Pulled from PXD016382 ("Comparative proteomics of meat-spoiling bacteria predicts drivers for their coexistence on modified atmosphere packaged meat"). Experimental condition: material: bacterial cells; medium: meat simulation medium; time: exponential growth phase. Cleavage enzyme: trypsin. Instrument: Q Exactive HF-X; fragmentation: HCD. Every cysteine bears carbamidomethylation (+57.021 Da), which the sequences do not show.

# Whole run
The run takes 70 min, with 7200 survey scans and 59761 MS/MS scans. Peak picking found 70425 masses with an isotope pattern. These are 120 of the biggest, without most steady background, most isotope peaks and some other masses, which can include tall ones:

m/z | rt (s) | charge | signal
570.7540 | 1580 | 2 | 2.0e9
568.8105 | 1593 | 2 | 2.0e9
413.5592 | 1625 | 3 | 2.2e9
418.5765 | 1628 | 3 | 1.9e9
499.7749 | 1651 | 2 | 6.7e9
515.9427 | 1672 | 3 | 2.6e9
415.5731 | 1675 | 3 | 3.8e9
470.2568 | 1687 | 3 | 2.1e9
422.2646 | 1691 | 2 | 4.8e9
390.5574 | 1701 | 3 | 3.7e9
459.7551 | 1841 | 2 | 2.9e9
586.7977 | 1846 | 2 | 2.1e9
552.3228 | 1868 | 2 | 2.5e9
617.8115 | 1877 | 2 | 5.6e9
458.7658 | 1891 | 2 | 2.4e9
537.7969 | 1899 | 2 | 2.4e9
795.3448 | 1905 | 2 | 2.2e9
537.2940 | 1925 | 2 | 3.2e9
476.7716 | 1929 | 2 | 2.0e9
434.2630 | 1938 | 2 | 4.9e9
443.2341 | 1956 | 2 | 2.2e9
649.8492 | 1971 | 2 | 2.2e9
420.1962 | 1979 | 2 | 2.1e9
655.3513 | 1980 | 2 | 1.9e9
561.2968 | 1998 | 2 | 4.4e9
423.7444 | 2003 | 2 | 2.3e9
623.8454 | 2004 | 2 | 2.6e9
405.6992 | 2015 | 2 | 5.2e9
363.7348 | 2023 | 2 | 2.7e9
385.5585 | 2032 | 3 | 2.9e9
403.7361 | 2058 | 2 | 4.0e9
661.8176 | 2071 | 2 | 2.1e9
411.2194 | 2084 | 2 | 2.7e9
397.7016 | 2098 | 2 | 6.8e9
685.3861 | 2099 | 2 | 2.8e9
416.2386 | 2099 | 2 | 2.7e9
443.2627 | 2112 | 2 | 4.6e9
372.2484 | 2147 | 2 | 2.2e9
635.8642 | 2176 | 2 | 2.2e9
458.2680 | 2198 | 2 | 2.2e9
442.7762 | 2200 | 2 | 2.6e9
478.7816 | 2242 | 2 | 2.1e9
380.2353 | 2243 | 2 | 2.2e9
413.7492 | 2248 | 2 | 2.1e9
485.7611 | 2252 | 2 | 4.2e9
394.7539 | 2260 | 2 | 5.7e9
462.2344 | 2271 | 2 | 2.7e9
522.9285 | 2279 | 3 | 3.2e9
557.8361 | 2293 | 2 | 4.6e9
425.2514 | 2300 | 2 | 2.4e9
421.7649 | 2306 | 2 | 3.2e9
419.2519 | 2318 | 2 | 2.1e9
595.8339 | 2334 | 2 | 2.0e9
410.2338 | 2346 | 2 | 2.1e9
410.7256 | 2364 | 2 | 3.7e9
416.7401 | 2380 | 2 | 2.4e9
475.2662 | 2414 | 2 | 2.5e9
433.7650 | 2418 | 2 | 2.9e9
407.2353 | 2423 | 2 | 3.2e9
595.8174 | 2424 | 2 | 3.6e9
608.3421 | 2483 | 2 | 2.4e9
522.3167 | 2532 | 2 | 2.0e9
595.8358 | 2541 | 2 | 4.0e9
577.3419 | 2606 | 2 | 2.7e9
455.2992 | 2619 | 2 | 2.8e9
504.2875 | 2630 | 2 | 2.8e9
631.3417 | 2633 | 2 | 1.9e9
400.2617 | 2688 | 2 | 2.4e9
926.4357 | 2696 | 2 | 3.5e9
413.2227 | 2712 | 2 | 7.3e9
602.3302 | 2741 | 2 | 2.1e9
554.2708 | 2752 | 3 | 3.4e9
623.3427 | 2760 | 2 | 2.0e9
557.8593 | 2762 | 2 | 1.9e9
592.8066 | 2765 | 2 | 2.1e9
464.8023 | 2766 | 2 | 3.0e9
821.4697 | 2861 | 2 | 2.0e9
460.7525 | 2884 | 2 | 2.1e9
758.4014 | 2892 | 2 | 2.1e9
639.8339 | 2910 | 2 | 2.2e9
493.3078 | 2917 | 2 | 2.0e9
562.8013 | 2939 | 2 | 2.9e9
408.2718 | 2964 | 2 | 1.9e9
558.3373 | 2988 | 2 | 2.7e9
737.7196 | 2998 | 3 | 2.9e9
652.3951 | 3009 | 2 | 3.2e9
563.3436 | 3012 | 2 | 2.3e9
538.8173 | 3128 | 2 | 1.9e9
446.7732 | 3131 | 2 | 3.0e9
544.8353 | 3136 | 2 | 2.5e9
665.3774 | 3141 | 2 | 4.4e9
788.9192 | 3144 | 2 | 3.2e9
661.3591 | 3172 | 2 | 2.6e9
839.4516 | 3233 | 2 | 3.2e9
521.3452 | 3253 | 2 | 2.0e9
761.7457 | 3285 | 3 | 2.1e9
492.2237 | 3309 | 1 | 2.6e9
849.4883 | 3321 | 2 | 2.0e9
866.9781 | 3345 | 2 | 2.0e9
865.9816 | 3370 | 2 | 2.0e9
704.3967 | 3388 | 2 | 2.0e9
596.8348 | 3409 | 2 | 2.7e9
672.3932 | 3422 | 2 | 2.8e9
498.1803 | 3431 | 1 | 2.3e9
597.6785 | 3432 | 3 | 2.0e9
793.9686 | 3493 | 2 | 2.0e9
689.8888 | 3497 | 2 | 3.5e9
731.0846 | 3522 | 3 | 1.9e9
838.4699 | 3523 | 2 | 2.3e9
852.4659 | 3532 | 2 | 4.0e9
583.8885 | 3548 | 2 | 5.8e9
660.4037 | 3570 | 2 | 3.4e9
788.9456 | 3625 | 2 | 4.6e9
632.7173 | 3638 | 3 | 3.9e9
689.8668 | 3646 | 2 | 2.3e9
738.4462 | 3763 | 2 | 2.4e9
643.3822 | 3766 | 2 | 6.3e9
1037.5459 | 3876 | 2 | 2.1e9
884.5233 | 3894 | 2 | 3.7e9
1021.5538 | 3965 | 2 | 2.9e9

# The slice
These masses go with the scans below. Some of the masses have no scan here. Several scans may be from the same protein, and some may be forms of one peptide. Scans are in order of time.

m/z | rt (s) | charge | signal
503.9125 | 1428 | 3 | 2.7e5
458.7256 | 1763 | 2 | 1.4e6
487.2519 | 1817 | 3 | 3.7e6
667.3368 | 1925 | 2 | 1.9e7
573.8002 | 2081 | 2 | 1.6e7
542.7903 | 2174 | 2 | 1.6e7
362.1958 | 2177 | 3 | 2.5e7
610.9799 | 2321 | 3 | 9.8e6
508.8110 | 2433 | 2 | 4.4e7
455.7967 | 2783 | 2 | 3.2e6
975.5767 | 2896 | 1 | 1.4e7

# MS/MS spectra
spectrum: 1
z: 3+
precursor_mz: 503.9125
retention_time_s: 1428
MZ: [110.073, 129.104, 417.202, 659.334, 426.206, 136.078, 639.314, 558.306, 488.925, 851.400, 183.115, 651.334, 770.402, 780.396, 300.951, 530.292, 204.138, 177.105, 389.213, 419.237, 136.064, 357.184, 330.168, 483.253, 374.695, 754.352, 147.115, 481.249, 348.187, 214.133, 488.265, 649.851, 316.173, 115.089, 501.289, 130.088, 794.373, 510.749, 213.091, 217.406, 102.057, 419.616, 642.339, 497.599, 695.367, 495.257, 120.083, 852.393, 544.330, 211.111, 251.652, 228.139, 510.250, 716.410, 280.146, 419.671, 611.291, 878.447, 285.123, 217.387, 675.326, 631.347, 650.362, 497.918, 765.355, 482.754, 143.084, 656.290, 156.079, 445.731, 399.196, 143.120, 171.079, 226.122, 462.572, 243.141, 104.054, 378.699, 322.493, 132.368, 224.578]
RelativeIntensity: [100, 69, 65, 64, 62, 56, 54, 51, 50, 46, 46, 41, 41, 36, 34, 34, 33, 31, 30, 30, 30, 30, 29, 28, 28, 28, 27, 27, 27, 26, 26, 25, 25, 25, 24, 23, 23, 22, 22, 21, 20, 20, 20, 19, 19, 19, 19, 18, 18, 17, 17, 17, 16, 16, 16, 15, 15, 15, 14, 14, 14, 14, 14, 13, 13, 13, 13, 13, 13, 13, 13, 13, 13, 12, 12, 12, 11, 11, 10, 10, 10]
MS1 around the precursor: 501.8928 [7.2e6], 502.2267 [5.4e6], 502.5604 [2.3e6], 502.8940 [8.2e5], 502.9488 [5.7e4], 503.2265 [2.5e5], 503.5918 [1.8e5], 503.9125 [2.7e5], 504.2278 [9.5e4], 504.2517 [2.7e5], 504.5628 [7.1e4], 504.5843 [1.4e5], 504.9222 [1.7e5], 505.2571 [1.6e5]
Assigned peaks: [(110.073, "imm H"), (129.104, "y1-H2O+"), (417.202, "b4+"), (659.334, "b6+"), (426.206, "y8++"), (136.078, "imm Y"), (639.314, "y6+"), (851.400, "y8+"), (530.292, "b5+"), (204.138, "y2+"), (389.213, "a4+"), (330.168, "b6++"), (754.352, "y7+"), (147.115, "y1+"), (481.249, "y4+"), (115.089, "a2+"), (130.088, "y1-NH3+"), (102.057, "imm E"), (280.146, "b3+"), (675.326, "y12-H2O++"), (497.918, "precursor-H2O+++"), (143.084, "b2+"), (399.196, "b4-H2O+"), (378.699, "b7++")]
Assignment: AAHHIEPDGTYNGK
Conf.: 90%
Protein: Large ribosomal subunit protein bL32 (rpmF, A0A1D2L3M6)

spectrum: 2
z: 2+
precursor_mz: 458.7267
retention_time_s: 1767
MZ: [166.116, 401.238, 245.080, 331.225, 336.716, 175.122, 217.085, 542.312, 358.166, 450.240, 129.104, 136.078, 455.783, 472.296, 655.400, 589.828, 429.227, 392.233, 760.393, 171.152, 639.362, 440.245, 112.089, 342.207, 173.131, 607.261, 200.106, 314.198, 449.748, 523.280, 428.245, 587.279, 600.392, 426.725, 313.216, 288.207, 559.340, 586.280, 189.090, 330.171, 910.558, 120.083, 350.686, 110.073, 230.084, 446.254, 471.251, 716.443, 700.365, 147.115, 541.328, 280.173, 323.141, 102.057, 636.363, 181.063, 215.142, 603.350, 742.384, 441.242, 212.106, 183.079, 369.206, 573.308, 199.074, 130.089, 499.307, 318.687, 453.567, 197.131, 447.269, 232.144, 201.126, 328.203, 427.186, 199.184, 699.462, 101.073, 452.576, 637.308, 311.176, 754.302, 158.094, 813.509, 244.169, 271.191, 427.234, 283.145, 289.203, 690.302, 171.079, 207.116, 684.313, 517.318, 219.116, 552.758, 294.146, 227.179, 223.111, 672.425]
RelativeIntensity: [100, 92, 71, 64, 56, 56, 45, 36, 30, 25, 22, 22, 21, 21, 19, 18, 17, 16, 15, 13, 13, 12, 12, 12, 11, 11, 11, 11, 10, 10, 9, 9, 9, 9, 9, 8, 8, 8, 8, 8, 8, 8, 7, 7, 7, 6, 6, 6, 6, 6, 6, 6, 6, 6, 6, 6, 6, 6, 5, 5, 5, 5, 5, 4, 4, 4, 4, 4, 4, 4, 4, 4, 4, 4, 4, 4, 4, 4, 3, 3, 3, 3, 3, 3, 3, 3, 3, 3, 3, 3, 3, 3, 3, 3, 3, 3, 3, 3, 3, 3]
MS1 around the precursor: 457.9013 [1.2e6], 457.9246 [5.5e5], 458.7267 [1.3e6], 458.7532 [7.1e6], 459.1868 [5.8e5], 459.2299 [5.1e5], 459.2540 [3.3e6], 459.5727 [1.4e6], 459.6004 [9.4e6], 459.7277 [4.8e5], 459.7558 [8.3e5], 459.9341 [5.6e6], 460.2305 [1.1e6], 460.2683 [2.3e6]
Assigned peaks: [(175.122, "y1+"), (217.085, "b2+"), (440.245, "y4+"), (112.089, "imm R-NH3"), (523.280, "y5-CH4SO+"), (587.279, "y5+"), (426.725, "precursor-CH4SO++"), (189.090, "a2+"), (330.171, "b3+"), (350.686, "y6++"), (110.073, "imm H"), (700.365, "y6+"), (102.057, "imm E"), (636.363, "y6-CH4SO+"), (369.206, "y3+"), (199.074, "b2-H2O+"), (318.687, "y6-CH4SO++"), (232.144, "y2+"), (158.094, "y1-NH3+"), (294.146, "y5++")]
Assignment: SELM[Oxidation]AHGR
Conf.: 90%
Protein: Putative transcriptional regulator, AsnC/Lrp family (BTBSAS_80006, A0A2X0PY00)

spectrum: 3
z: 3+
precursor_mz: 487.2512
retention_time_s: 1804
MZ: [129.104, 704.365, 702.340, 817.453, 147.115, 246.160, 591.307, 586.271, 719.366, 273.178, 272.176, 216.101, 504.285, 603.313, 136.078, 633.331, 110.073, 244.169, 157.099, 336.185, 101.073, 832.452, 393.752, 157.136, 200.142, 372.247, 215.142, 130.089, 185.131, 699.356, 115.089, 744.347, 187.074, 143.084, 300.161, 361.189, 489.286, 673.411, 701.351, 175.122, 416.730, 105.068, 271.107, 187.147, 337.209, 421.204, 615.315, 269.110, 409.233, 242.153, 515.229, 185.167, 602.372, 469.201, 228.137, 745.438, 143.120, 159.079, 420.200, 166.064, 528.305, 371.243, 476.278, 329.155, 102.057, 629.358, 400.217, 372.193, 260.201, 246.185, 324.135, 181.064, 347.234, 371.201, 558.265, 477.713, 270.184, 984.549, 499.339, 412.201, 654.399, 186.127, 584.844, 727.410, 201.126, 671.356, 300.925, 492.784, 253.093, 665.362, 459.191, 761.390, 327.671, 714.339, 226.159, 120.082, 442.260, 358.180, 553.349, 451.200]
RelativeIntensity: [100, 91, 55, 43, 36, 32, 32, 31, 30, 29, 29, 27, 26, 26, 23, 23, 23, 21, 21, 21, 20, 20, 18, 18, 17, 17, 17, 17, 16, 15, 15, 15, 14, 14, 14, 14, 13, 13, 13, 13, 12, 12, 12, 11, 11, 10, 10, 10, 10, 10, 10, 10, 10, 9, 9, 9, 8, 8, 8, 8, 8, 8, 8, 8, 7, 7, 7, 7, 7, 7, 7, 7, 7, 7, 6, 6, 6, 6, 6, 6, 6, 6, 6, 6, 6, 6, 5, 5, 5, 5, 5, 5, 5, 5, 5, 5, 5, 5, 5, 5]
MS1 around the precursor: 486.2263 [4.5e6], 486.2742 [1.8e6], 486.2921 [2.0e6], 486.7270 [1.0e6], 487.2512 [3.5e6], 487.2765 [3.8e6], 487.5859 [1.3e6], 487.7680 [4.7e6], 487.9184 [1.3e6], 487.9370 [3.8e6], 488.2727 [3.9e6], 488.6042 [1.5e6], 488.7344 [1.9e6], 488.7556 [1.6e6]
Assigned peaks: [(129.104, "y1-H2O+"), (147.115, "y1+"), (586.271, "b5+"), (504.285, "y5+"), (136.078, "imm Y"), (633.331, "y6+"), (110.073, "imm H"), (101.073, "imm Q"), (130.089, "y1-NH3+"), (699.356, "b6+"), (615.315, "y6-H2O+"), (515.229, "b4+"), (102.057, "imm E"), (372.193, "y7-H2O++"), (246.185, "y2+"), (761.390, "y7+")]
Assignment: YVHDALQEGSNVK
Conf.: 99%
Protein: Glycoside hydrolase family 1 protein (CNY62_05175, A0A1D2L4U3)

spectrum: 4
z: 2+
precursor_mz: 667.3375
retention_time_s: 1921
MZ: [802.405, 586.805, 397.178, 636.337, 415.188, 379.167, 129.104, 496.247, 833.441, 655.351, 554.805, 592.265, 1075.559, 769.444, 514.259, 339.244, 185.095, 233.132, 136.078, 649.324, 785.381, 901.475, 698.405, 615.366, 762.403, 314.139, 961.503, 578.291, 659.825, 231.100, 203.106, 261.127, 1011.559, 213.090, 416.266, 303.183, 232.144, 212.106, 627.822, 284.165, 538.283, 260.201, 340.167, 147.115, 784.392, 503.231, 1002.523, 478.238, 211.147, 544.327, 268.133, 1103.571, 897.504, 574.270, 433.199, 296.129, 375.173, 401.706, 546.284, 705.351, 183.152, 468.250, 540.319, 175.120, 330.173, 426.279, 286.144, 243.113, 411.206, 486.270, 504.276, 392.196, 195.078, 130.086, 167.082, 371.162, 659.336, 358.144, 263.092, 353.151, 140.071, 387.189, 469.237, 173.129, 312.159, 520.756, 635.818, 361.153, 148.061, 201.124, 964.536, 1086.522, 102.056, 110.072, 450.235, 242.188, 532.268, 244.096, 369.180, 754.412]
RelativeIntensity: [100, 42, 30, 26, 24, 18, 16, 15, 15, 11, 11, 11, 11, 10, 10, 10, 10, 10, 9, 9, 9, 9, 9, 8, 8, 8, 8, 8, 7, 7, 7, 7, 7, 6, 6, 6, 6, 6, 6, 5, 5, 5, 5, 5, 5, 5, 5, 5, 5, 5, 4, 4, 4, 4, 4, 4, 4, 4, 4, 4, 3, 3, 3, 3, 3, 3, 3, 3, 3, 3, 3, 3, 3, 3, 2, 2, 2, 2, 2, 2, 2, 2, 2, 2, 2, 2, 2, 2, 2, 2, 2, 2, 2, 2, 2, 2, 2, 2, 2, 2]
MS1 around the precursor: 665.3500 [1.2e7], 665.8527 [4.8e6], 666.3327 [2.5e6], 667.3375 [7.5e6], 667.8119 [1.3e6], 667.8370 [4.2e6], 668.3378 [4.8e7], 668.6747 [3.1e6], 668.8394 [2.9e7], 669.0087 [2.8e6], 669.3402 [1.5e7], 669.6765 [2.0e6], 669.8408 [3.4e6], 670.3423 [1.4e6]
Assigned peaks: [(802.405, "y7+"), (415.188, "b4-H2O+"), (655.351, "internal-PLKSND"), (592.265, "y5+"), (514.259, "b5-H2O+"), (339.244, "internal-PLK"), (785.381, "y7-NH3+"), (901.475, "y8+"), (314.139, "b3-H2O+"), (231.100, "b2+"), (203.106, "a2+"), (213.090, "b2-H2O+"), (784.392, "y7-H2O+"), (1002.523, "y9+"), (1103.571, "y10+"), (433.199, "b4+"), (401.706, "y7++"), (705.351, "y6+"), (540.319, "internal-PLKSN"), (426.279, "internal-PLKS"), (504.276, "a5+"), (263.092, "y2+"), (148.061, "y1+"), (102.056, "a1+"), (532.268, "b5+")]
Assignment: ETTTVPLKSNDE
Conf.: 99%
Protein: Putative transcriptional regulator, AsnC/Lrp family (BTBSAS_80006, A0A2X0PY00)
Probably co-isolated: YPNQAM[Oxidation]AQLAGR, 2+, precursor 668.34. Ions: y1+ 175.120, y2+ 232.144, b2+ 261.127, y3+ 303.183, b3+ 375.173, y4+ 416.266, b4+ 503.231, y5+ 544.327, b5+ 574.270, y6+ 615.366, y7+ 762.403, y8+ 833.441, y9+ 961.503

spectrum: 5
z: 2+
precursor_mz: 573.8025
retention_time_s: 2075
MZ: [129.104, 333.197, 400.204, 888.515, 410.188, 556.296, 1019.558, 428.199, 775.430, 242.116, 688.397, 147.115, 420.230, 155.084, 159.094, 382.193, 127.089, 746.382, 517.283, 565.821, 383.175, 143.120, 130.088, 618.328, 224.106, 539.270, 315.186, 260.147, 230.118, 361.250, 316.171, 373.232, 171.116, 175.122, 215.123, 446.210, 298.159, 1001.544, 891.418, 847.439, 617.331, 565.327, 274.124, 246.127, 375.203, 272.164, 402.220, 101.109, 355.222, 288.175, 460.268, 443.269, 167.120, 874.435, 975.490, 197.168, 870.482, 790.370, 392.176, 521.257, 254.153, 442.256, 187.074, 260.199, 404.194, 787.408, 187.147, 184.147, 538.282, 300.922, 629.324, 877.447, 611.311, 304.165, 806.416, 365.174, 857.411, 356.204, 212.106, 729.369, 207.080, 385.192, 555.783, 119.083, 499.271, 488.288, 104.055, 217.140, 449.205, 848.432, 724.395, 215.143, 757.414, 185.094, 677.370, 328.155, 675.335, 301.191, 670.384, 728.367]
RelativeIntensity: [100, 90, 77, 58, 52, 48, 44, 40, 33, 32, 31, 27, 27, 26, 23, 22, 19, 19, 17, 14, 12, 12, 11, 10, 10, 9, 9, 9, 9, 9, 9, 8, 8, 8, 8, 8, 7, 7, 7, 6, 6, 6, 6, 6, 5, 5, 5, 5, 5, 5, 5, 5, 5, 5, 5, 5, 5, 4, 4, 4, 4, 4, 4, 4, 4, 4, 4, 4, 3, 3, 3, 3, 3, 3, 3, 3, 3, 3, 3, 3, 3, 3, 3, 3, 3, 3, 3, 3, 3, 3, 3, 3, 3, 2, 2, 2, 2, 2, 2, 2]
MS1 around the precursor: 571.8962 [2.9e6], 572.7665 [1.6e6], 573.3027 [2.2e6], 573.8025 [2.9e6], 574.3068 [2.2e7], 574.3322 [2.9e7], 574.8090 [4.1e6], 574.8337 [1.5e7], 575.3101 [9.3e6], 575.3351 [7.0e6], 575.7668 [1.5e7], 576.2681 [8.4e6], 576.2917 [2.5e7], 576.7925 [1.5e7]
Assigned peaks: [(746.382, "y6+"), (143.120, "a2+"), (171.116, "b2+"), (175.122, "y1+"), (617.331, "y5+"), (375.203, "y3+"), (272.164, "b3+"), (874.435, "y7+"), (975.490, "y8+"), (254.153, "b3-H2O+"), (304.165, "y2+"), (365.174, "y6-NH3++"), (857.411, "y7-NH3+"), (729.369, "y6-H2O+ 13C"), (488.288, "y4+"), (728.367, "y6-H2O+")]
Assignment: GLTQEELAER selected as M+1
Conf.: 90%

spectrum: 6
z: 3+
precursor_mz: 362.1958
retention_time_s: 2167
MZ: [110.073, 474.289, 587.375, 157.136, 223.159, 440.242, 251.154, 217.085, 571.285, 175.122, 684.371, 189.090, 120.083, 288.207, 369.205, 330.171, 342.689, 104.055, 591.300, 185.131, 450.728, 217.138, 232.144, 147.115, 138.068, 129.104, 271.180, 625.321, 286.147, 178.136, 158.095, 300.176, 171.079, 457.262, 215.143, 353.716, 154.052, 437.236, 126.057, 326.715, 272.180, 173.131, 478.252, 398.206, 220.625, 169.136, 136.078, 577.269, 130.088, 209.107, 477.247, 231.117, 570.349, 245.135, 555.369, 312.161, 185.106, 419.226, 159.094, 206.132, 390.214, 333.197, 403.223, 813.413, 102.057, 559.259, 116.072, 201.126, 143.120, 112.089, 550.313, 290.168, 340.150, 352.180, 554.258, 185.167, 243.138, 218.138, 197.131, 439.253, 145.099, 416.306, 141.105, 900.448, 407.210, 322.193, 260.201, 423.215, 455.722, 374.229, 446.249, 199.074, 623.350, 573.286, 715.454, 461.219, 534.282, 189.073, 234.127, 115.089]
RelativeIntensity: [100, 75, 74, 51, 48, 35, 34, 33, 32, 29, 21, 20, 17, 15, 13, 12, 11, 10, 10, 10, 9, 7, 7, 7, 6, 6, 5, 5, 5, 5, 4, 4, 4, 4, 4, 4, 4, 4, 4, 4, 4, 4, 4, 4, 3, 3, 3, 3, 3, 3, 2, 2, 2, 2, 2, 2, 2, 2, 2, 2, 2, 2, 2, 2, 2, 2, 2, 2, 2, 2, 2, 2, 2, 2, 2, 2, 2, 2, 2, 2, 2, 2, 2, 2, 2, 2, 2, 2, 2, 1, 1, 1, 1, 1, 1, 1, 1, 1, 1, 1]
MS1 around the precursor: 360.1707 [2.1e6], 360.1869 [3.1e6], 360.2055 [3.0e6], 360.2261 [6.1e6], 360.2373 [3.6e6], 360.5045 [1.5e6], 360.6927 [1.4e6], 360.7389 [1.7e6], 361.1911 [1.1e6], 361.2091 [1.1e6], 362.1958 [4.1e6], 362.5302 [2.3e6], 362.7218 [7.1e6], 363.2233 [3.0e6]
Against scan 2, this peptide measures about 168.13 Da heavier. The peaks in common include scan 2's y1+, y2+, y3+ and y4+.
Assigned peaks: [(110.073, "imm H"), (157.136, "a2+"), (440.242, "y4+"), (217.085, "internal-SE"), (571.285, "y5+"), (175.122, "y1+"), (684.371, "y6+"), (189.090, "internal-SE-CO"), (369.205, "y3+"), (330.171, "internal-LSE"), (342.689, "y6++"), (104.055, "imm M"), (185.131, "b2+"), (450.728, "y8++"), (217.138, "internal-LM-CO"), (232.144, "y2+"), (286.147, "y5++"), (158.095, "y1-NH3+"), (215.143, "internal-EL-CO"), (173.131, "internal-LS-CO"), (398.206, "y7-H2O++"), (220.625, "y4++"), (209.107, "internal-AH"), (245.135, "internal-LM"), (312.161, "internal-LSE-H2O"), (185.106, "y3++"), (813.413, "y7+"), (102.057, "imm E"), (201.126, "internal-LS"), (112.089, "imm R-NH3"), (340.150, "internal-MAH"), (352.180, "y3-NH3+"), (554.258, "y5-NH3+"), (243.138, "internal-EL"), (900.448, "y8+"), (407.210, "y7++"), (423.215, "y4-NH3+"), (199.074, "internal-SE-H2O")]
Assignment: ALSELMAHGR
Conf.: 99%
Protein: Putative transcriptional regulator, AsnC/Lrp family (BTBSAS_80006, A0A2X0PY00)

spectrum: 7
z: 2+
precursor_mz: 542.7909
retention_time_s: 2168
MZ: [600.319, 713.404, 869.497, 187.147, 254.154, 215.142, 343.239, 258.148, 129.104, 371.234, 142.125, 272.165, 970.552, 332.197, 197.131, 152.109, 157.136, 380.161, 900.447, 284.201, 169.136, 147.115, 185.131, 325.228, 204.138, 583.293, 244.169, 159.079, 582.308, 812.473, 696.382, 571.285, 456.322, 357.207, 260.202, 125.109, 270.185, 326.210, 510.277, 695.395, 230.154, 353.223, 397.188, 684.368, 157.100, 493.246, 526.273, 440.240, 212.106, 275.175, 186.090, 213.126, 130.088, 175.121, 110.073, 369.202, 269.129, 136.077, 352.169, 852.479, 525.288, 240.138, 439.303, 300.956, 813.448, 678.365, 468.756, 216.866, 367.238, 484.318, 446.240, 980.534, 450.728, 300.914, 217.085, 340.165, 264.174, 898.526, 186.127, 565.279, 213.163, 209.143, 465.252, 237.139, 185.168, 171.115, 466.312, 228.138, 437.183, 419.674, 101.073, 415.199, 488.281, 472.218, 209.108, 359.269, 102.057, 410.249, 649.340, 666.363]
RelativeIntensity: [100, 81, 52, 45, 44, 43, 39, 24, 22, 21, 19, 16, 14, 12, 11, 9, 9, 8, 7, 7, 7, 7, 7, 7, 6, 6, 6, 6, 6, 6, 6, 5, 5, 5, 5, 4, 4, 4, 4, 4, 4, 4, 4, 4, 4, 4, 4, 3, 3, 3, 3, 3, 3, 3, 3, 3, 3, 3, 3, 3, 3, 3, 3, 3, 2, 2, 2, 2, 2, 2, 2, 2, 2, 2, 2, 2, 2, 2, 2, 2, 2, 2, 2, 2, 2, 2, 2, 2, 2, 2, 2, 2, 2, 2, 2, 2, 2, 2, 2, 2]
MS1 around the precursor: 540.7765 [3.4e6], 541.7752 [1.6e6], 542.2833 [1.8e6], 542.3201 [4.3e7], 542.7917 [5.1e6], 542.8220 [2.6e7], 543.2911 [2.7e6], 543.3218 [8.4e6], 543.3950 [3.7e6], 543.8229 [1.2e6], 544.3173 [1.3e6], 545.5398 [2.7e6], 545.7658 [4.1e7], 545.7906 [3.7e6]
Same neutral mass as scan 6, in a different charge state and at about the same time. Recurring here: that scan's b2+, y1+, y3+, y4+, y5+, y6+, y8+ and y8++.
Assigned peaks: [(254.154, "b3-H2O+"), (272.165, "b3+"), (157.136, "a2+"), (900.447, "y8+"), (185.131, "b2+"), (244.169, "a3+"), (571.285, "y5+"), (684.368, "y6+"), (440.240, "y4+"), (175.121, "y1+"), (110.073, "imm H"), (369.202, "y3+"), (450.728, "y8++"), (102.057, "imm E")]
Assignment: ALSELMAHGR
Conf.: 90%
Protein: Putative transcriptional regulator, AsnC/Lrp family (BTBSAS_80006, A0A2X0PY00)

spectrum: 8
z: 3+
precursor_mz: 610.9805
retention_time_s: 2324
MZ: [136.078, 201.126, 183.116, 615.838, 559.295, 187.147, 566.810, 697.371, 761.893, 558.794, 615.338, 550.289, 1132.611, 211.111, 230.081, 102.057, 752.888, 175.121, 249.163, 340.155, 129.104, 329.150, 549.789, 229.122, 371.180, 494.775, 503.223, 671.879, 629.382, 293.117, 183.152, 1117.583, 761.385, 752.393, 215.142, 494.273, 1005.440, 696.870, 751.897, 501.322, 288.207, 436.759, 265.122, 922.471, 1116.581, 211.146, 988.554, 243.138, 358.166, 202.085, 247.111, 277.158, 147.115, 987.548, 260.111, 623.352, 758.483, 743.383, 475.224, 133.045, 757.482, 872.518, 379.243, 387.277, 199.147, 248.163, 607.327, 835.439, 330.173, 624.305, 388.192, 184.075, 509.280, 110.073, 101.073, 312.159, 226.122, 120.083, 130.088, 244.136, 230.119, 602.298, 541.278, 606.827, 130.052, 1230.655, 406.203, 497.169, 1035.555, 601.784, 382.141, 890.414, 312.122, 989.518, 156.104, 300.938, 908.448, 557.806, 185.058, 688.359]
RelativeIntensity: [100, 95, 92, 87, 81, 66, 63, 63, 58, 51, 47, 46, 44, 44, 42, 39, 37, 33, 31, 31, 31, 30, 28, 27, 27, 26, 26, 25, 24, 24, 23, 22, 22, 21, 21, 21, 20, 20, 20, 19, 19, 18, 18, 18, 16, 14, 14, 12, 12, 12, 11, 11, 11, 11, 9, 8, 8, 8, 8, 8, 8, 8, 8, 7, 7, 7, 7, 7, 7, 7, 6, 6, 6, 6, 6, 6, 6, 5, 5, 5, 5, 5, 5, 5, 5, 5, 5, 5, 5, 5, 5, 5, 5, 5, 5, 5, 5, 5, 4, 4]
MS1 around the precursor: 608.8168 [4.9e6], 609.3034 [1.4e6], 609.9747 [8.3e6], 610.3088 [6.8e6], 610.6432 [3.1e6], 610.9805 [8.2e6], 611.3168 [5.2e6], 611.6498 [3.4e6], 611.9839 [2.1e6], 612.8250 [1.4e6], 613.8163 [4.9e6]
Assigned peaks: [(566.810, "y10++"), (1132.611, "y10+"), (230.081, "b2+"), (102.057, "imm E"), (752.888, "y13++ 13C2"), (175.121, "y1+"), (329.150, "b3+"), (671.879, "y12++"), (752.393, "y13++ 13C"), (751.897, "y13++"), (922.471, "y8+"), (202.085, "a2+"), (623.352, "y11++"), (743.383, "y13-NH3++"), (133.045, "imm C(cam)"), (835.439, "y7+"), (509.280, "y9-H2O++"), (1035.555, "y9+"), (312.122, "b3-NH3+"), (557.806, "y10-H2O++")]
Assignment: NDVCPLPLSSTENTKR
Conf.: 99%
Protein: YcxB-like protein domain-containing protein (BTBSAS_100010, A0A2X0S337)

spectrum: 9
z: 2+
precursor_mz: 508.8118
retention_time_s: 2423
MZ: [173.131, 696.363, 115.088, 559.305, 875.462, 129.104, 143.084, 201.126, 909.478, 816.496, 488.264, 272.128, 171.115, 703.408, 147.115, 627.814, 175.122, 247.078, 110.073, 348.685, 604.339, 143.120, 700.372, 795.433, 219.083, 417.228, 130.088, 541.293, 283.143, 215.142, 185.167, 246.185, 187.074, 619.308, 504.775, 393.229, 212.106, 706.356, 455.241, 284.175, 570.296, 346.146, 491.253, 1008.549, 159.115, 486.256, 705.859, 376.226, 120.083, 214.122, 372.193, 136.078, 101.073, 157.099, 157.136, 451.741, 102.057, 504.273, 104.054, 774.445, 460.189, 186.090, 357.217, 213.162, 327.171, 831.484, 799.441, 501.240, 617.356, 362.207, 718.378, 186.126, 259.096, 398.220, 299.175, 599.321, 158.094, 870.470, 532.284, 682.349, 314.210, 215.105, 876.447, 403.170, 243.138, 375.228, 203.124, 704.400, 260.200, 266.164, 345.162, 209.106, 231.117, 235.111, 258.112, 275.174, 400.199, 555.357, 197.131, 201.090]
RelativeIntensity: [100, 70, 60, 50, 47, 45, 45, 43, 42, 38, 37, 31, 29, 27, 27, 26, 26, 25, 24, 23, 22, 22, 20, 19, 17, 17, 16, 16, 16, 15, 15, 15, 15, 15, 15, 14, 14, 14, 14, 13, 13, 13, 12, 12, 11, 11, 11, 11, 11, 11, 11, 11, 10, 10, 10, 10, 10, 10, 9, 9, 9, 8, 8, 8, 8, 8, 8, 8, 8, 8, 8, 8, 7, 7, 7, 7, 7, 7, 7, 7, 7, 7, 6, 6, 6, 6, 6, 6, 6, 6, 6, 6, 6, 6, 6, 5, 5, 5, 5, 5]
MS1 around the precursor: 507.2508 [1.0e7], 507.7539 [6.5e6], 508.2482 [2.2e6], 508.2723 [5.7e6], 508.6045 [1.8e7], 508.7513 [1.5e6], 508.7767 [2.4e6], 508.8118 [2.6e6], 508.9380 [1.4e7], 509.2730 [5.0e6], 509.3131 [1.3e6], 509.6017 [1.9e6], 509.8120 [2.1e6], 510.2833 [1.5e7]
Assigned peaks: [(173.131, "a2+"), (129.104, "y1-H2O+"), (201.126, "b2+"), (816.496, "y7+"), (703.408, "y6+"), (147.115, "y1+"), (604.339, "y5+"), (130.088, "y1-NH3+"), (491.253, "y4+"), (376.226, "y3+"), (101.073, "imm Q"), (314.210, "b3+"), (275.174, "y2+")]
Assignment: TVIVLDTQK
Conf.: 99%
Protein: Putative transcriptional regulator, AsnC/Lrp family (BTBSAS_80006, A0A2X0PY00)

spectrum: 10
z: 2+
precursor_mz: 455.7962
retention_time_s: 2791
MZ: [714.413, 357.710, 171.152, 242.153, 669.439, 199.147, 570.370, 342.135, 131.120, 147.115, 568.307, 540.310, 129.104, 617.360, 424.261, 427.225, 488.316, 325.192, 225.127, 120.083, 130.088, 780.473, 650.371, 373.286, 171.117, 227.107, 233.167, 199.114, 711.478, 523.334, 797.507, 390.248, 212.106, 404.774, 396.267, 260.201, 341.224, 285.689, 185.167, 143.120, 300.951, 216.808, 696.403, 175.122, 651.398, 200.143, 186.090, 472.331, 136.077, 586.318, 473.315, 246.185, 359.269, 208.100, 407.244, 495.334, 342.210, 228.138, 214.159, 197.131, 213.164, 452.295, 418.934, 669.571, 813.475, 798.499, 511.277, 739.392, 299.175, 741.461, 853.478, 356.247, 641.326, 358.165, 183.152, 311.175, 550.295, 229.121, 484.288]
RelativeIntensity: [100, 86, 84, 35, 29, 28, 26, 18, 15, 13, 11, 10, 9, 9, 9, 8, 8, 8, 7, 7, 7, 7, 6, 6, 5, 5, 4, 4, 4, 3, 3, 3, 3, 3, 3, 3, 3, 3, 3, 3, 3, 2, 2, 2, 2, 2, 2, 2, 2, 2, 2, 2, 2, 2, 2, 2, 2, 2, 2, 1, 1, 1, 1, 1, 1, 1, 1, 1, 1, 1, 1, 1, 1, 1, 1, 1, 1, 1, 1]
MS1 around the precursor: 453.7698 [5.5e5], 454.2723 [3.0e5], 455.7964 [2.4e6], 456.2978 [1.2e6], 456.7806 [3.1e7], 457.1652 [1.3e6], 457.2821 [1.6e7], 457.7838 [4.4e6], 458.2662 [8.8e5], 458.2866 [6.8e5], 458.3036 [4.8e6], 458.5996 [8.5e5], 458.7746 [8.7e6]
Assigned peaks: [(242.153, "b2+"), (669.439, "y6+"), (570.370, "y5+"), (147.115, "y1+"), (129.104, "y1-H2O+"), (424.261, "internal-VPNL"), (325.192, "internal-QVP"), (225.127, "b2-NH3+"), (130.088, "y1-NH3+"), (780.473, "y7-NH3+"), (797.507, "y7+"), (341.224, "b3+"), (285.689, "y5++"), (473.315, "y4+"), (246.185, "y2+"), (359.269, "y3+"), (214.159, "a2+"), (311.175, "internal-VPN")]
Assignment: LQVPNLVK
Conf.: 99%
Protein: Large ribosomal subunit protein bL32 (rpmF, A0A1D2L3M6)
Probably co-isolated: VVPEDLLK, 2+, precursor 456.78. Ions: b2+ 199.147, y2+ 260.201, y3+ 373.286, y4+ 488.316, y5+ 617.360, y6+ 714.413

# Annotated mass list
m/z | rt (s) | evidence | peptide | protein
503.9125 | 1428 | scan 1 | AAHHIEPDGTYNGK | rpmF
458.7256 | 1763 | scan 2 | SELM[Oxidation]AHGR | Putative transcriptional regulator, AsnC/Lrp family (A0A2X0PY00)
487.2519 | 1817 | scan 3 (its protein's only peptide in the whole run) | YVHDALQEGSNVK | Glycoside hydrolase family 1 protein (A0A1D2L4U3) (rests on one peptide)
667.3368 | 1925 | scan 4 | ETTTVPLKSNDE | Putative transcriptional regulator, AsnC/Lrp family (A0A2X0PY00)
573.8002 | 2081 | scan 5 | GLTQEELAER selected as M+1 | -
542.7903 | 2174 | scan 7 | ALSELMAHGR | Putative transcriptional regulator, AsnC/Lrp family (A0A2X0PY00)
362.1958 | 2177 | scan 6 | ALSELMAHGR | Putative transcriptional regulator, AsnC/Lrp family (A0A2X0PY00)
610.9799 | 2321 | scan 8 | NDVCPLPLSSTENTKR | YcxB-like protein domain-containing protein (A0A2X0S337)
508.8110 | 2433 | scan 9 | TVIVLDTQK | Putative transcriptional regulator, AsnC/Lrp family (A0A2X0PY00)
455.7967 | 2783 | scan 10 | LQVPNLVK | rpmF
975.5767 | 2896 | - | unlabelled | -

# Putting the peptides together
- Scans 1 and 10: 2 peptides of Large ribosomal subunit protein bL32 (rpmF, A0A1D2L3M6). These scans cover residues 22-29 and 38-51 of its 62 residues.
- Scans 2, 4, 6, 7 and 9: 4 peptides of Putative transcriptional regulator, AsnC/Lrp family (BTBSAS_80006, A0A2X0PY00). These scans cover residues 10-19 and 135-155 of its 155 residues.